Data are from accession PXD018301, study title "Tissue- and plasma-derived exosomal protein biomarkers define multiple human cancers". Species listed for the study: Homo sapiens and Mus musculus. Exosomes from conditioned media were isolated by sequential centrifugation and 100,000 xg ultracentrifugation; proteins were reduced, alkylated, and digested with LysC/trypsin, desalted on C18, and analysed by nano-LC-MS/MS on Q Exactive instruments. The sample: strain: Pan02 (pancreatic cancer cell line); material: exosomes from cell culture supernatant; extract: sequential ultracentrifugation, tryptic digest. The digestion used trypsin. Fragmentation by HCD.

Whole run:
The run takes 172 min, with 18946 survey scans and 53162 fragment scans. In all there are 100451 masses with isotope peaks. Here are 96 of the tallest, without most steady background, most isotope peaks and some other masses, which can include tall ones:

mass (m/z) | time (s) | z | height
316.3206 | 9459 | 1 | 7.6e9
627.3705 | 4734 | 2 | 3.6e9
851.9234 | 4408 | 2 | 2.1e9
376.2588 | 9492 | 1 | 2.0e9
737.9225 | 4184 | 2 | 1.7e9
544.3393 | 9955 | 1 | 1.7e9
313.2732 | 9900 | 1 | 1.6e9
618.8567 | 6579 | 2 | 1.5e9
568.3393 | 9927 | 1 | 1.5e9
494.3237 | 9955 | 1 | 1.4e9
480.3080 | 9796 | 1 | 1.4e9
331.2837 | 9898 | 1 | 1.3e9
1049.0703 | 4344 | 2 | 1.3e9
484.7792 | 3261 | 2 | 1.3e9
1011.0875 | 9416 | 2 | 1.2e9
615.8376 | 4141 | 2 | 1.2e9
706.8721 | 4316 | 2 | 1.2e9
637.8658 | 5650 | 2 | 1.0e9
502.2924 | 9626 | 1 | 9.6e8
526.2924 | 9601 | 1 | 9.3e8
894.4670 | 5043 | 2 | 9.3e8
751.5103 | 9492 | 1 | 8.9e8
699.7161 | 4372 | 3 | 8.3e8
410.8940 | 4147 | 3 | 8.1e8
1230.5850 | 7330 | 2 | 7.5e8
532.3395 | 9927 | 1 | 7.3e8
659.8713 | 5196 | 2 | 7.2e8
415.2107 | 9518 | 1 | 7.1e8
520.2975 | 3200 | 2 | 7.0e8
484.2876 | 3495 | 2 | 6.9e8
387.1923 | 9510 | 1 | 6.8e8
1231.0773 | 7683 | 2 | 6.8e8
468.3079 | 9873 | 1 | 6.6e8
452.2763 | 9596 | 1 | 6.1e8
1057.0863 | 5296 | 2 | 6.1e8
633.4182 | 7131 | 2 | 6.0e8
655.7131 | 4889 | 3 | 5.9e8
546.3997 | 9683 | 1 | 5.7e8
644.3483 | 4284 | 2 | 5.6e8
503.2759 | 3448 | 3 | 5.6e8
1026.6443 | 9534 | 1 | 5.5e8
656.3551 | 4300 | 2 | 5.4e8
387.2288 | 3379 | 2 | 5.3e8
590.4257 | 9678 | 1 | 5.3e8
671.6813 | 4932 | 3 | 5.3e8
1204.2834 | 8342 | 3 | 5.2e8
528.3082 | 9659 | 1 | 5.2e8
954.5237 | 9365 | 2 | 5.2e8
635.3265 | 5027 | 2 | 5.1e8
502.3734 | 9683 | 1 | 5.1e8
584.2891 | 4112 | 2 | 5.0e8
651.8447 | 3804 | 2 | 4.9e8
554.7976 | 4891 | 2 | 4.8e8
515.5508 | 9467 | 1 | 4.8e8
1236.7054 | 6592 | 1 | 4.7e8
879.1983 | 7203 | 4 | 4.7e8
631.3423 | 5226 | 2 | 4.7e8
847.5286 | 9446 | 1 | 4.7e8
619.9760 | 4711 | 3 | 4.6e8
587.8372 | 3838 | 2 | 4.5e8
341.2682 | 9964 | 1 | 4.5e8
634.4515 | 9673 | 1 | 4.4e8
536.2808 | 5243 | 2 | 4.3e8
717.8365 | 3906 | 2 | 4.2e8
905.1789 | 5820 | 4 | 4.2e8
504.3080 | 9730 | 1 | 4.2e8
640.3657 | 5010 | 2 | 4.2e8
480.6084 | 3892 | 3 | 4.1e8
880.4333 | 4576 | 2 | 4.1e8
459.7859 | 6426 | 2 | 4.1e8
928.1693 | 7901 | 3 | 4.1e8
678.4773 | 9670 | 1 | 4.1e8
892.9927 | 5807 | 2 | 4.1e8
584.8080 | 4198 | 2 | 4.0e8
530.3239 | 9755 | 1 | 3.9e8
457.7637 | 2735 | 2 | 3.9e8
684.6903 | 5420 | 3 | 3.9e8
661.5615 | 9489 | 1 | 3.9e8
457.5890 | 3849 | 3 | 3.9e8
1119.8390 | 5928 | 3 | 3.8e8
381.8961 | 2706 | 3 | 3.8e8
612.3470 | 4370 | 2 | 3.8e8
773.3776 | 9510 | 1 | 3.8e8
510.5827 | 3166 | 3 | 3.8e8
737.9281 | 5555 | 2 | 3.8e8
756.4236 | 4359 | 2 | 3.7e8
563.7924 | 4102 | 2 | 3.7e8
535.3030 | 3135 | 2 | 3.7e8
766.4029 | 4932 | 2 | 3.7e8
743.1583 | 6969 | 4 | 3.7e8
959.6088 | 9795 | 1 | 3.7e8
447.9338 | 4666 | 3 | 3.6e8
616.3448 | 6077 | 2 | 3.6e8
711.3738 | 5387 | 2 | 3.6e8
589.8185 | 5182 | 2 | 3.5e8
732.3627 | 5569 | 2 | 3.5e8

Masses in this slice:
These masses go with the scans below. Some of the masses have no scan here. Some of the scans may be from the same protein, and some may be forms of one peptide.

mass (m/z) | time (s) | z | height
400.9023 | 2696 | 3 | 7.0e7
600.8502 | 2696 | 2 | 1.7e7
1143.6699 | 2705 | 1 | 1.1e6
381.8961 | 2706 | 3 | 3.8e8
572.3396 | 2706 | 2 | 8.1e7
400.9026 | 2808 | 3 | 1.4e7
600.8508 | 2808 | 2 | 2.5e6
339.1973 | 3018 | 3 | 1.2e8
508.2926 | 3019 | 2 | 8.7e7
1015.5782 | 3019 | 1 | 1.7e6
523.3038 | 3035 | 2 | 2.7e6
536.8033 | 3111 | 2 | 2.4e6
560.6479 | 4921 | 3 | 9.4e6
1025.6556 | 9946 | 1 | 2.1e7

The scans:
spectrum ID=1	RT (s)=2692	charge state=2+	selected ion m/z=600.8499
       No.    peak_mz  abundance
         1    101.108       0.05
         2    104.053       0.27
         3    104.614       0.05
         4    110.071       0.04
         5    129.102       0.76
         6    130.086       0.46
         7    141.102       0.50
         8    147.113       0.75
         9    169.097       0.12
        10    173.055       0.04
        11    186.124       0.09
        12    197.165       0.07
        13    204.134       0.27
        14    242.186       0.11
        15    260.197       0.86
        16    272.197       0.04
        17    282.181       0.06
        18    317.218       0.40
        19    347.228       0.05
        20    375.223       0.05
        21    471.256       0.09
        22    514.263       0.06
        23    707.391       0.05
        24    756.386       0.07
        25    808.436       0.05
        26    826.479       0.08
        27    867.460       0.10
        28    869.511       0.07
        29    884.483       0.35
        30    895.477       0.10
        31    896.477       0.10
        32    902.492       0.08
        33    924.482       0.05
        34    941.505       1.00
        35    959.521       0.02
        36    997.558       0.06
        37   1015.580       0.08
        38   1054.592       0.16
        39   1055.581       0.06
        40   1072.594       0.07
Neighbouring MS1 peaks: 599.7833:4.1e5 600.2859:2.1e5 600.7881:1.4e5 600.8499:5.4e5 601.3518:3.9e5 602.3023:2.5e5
Fragment matches:
147.11,y1
260.20,y2
375.22,y3
902.49,y7
1015.58,y8
186.12,b1
826.48,b6
941.51,b7
471.26,b7++
1054.59,b8
129.10,y1-H2O
130.09,y1-NH3
242.19,y2-H2O
884.48,y7-H2O
997.56,y8-H2O
282.18,b2-NH3
924.48,b7-NH3
514.26,int. RLED
101.11,imm. K
Call: [+57.0215]-KLERLEDLK (prob. 50%); else K[+57.0215]LERLEDLK (prob. 20%)
The fragments leave the site open.
From: Gag-Pol polyprotein (A0A240FAT1), if the peptide is right

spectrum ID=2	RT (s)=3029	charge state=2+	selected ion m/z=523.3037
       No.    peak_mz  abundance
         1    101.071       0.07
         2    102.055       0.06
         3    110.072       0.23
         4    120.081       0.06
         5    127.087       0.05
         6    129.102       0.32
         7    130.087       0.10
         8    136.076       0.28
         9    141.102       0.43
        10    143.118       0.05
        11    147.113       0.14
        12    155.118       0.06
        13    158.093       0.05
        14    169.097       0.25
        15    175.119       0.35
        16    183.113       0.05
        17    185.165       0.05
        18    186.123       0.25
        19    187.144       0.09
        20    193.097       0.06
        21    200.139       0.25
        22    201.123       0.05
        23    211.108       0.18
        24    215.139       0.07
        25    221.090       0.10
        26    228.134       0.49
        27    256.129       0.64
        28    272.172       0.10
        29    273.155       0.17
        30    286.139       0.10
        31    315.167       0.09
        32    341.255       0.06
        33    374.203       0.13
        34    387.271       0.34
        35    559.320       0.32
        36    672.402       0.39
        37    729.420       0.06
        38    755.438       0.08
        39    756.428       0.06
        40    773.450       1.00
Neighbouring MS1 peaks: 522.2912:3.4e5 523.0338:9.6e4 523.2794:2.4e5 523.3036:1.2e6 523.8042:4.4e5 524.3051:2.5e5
Fragment matches:
175.12,y1
387.27,y3
559.32,y5
672.40,y6
773.45,y7
273.16,b2
374.20,b3
158.09,y1-NH3
755.44,y7-H2O
756.43,y7-NH3
256.13,b2-NH3
187.14,int. TL-CO
215.14,int. TL
286.14,int. LGD
Call: SK[+57.0215]TLGDLVR (prob. 50%); else [+57.0215]-SKTLGDLVR (prob. 20%)
The fragments leave the site open.
From: Gag-Pol polyprotein (A0A240FAT1), if the peptide is right

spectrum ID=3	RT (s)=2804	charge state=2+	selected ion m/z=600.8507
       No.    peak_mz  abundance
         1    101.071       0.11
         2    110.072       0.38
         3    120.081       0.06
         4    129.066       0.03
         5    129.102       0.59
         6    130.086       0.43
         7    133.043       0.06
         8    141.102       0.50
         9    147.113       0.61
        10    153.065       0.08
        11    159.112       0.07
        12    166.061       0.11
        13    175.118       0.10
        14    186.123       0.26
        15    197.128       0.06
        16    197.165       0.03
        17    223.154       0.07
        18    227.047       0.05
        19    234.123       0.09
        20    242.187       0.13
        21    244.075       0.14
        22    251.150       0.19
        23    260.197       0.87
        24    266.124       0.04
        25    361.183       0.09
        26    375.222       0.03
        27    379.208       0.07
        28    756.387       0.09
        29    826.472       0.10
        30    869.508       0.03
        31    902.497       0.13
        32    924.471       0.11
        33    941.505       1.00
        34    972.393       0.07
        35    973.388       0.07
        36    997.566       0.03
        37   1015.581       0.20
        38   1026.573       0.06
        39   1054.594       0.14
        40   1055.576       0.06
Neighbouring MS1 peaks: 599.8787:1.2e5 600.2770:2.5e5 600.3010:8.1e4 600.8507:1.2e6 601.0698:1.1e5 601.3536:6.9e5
Fragment matches:
147.11,y1
260.20,y2
375.22,y3
902.50,y7
1015.58,y8
186.12,b1
826.47,b6
941.51,b7
1054.59,b8
129.10,y1-H2O
130.09,y1-NH3
242.19,y2-H2O
997.57,y8-H2O
924.47,b7-NH3
Call: [+57.0215]-KLERLEDLK (prob. 55%); else K[+57.0215]LERLEDLK (prob. 30%)
The fragments leave the site open.
From: Gag-Pol polyprotein (A0A240FAT1)

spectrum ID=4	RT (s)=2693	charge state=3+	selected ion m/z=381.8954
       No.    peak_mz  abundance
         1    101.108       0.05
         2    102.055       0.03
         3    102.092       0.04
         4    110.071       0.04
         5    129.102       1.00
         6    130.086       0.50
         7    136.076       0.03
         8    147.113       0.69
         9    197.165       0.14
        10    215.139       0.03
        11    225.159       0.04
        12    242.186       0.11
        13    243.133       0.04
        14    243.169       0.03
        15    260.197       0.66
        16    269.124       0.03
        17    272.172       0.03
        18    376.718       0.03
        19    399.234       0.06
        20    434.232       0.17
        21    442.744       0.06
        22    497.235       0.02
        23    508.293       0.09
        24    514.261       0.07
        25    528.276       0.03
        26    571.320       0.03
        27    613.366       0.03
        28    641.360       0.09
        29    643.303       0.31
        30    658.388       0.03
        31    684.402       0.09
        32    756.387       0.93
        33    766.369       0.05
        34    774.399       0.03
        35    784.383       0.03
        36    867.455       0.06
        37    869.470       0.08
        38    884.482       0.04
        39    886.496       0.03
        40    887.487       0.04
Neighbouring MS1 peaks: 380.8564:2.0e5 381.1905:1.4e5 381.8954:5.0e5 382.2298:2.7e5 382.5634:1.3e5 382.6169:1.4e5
Fragment matches:
147.11,y1
260.20,y2
508.29,y8++
242.19,b2
884.48,b7
442.74,b7++
129.10,y1-H2O
130.09,y1-NH3
243.17,y2-NH3
225.16,b2-NH3
376.72,b6-NH3++
867.46,b7-NH3
434.23,b7-NH3++
101.11,a1
215.14,int. LE-CO
243.13,int. LE
399.23,int. LER
514.26,int. RLED
528.28,int. ERLE
102.06,imm. E
Call: KLERLEDLK (prob. 99%)
From: Gag-Pol polyprotein (A0A240FAT1)

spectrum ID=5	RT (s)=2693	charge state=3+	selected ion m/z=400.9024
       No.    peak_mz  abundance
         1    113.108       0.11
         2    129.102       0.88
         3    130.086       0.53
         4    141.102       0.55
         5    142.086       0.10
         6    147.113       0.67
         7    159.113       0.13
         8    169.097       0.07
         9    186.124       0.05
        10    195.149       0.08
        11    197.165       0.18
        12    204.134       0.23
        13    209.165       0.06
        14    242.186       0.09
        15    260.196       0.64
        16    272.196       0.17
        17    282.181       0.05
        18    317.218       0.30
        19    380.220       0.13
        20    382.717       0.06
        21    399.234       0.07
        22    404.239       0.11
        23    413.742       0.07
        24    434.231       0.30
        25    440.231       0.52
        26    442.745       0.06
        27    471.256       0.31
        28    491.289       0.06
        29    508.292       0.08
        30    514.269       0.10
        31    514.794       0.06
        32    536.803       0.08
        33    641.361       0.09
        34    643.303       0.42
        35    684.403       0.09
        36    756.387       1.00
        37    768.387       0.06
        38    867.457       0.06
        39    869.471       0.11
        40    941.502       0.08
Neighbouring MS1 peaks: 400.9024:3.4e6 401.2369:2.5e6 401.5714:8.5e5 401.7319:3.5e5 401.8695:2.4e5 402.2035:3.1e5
Fragment matches:
147.11,y1
260.20,y2
508.29,y8++
413.74,b6++
941.50,b7
471.26,b7++
129.10,y1-H2O
130.09,y1-NH3
242.19,y2-H2O
442.75,y7-H2O++
282.18,b2-NH3
141.10,b2-H2O++
399.23,int. LER
Call: K[+57.0215]LERLEDLK (prob. 45%); else [+57.0215]-KLERLEDLK (prob. 30%)
The fragments leave the site open.
From: Gag-Pol polyprotein (A0A240FAT1), if the peptide is right

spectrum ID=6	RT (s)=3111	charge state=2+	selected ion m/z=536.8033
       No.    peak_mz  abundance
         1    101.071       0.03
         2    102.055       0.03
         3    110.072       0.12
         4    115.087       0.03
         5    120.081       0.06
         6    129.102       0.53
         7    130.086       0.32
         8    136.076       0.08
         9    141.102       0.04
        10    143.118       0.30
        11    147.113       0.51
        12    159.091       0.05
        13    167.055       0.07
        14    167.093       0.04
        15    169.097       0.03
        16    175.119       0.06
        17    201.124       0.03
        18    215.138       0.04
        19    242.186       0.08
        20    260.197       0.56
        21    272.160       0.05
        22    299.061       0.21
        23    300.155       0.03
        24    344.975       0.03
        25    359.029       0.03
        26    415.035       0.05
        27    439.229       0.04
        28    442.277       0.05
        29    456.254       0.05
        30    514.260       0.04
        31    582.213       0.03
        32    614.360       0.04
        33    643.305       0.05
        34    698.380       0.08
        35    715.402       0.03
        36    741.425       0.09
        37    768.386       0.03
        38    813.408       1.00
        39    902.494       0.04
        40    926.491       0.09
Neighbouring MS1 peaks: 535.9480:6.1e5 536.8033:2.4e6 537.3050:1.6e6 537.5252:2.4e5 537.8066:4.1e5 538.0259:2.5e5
Compared with scan 4, this peptide measures about 71.07 Da lighter. The peaks in common include that scan's y1 and y2. Shifted by that mass: that scan's b7 to 813.41 (b6 here).
Fragment matches:
147.11,y1
260.20,y2
902.49,y7
300.16,b2
456.25,b3
698.38,b5
813.41,b6
926.49,b7
129.10,y1-H2O
130.09,y1-NH3
242.19,y2-H2O
439.23,b3-NH3
143.12,a1
272.16,a2
514.26,int. RLED
102.06,imm. E
Call: [+57.0215]-LERLEDLK (prob. 85%)
From: Gag-Pol polyprotein (A0A240FAT1)

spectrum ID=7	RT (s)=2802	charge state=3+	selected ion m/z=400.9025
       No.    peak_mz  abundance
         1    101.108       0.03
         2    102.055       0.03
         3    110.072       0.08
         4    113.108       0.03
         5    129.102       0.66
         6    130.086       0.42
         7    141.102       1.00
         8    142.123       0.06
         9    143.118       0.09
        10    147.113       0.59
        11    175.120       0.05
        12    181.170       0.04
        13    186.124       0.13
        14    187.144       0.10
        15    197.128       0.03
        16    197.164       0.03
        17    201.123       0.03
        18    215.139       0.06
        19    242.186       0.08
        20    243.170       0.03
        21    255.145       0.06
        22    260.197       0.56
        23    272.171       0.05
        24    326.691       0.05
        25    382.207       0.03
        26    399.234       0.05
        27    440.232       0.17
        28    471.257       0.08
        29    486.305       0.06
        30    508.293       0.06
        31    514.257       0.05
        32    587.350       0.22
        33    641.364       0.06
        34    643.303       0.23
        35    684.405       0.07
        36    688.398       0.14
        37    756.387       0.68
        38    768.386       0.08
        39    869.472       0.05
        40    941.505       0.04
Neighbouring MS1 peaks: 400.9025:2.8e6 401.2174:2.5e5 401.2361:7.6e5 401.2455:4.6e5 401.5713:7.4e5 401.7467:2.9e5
Fragment matches:
147.11,y1
260.20,y2
508.29,y8++
186.12,b1
941.51,b7
471.26,b7++
129.10,y1-H2O
130.09,y1-NH3
242.19,y2-H2O
243.17,y2-NH3
141.10,b2-H2O++
399.23,int. LER
101.11,imm. K
102.06,imm. E
Call: [+57.0215]-KLERLEDLK (prob. 20%); else K[+57.0215]LERLEDLK (prob. 15%)
The fragments leave the site open.
From: Gag-Pol polyprotein (A0A240FAT1), if the peptide is right

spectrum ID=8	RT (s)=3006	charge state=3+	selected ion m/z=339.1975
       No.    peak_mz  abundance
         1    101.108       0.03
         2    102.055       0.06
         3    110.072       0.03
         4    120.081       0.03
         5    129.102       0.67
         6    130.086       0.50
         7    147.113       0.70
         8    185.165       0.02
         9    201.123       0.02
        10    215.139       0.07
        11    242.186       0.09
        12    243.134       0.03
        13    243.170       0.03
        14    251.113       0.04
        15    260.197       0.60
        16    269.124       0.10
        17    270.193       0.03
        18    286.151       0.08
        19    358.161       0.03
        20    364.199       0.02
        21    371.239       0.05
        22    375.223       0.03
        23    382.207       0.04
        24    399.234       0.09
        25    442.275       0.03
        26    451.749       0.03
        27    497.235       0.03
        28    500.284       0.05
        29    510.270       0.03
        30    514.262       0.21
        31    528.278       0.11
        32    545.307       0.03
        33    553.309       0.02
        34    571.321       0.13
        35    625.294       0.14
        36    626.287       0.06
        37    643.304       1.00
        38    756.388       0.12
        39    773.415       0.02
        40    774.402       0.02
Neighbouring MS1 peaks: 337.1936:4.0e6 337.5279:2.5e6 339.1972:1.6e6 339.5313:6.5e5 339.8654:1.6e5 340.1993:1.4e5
Relative to scan 6, this peptide measures about 57.02 Da lighter. The peaks in common include scan 6's y1 and y2. Shifted by that mass: that scan's b2 to 243.13, b3 to 399.23, b6 to 756.39.
Fragment matches:
147.11,y1
260.20,y2
375.22,y3
451.75,y7++
243.13,b2
399.23,b3
756.39,b6
129.10,y1-H2O
130.09,y1-NH3
242.19,y2-H2O
243.17,y2-NH3
382.21,b3-NH3
215.14,a2
371.24,a3
270.19,int. RL
286.15,int. ER
358.16,int. LED
514.26,int. RLED
528.28,int. ERLE
101.11,imm. K
102.06,imm. E
Call: LERLEDLK (prob. 85%); else IERLEDLK (prob. 15%)
I/L variants: identical fragment masses.
From: Gag-Pol polyprotein (A0A240FAT1)

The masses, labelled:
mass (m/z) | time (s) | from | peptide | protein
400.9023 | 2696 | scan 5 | K[+57.0215]LERLEDLK (only a guess) | Gag-Pol polyprotein (A0A240FAT1), if the peptide is right
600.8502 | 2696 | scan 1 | [+57.0215]-KLERLEDLK (uncertain) | Gag-Pol polyprotein (A0A240FAT1), if the peptide is right
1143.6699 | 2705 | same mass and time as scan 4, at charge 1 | KLERLEDLK | Gag-Pol polyprotein (A0A240FAT1)
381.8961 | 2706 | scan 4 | KLERLEDLK | Gag-Pol polyprotein (A0A240FAT1)
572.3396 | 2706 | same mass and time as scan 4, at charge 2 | KLERLEDLK | Gag-Pol polyprotein (A0A240FAT1)
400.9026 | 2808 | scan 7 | [+57.0215]-KLERLEDLK (only a guess) | Gag-Pol polyprotein (A0A240FAT1), if the peptide is right
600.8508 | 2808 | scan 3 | [+57.0215]-KLERLEDLK (site uncertain) | Gag-Pol polyprotein (A0A240FAT1)
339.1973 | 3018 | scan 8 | LERLEDLK | Gag-Pol polyprotein (A0A240FAT1)
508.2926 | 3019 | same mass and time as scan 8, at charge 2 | LERLEDLK | Gag-Pol polyprotein (A0A240FAT1)
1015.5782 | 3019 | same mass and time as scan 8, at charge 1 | LERLEDLK | Gag-Pol polyprotein (A0A240FAT1)
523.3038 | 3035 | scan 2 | SK[+57.0215]TLGDLVR (uncertain) | Gag-Pol polyprotein (A0A240FAT1), if the peptide is right
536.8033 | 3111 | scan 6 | [+57.0215]-LERLEDLK | Gag-Pol polyprotein (A0A240FAT1)
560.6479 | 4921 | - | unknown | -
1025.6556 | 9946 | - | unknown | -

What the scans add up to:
- Scans 3, 4, 6 and 8: 2 peptides of Gag-Pol polyprotein (A0A240FAT1). These scans cover residues 407-415 of its 1734 residues. Scans 1, 2, 5 and 7 may belong here too.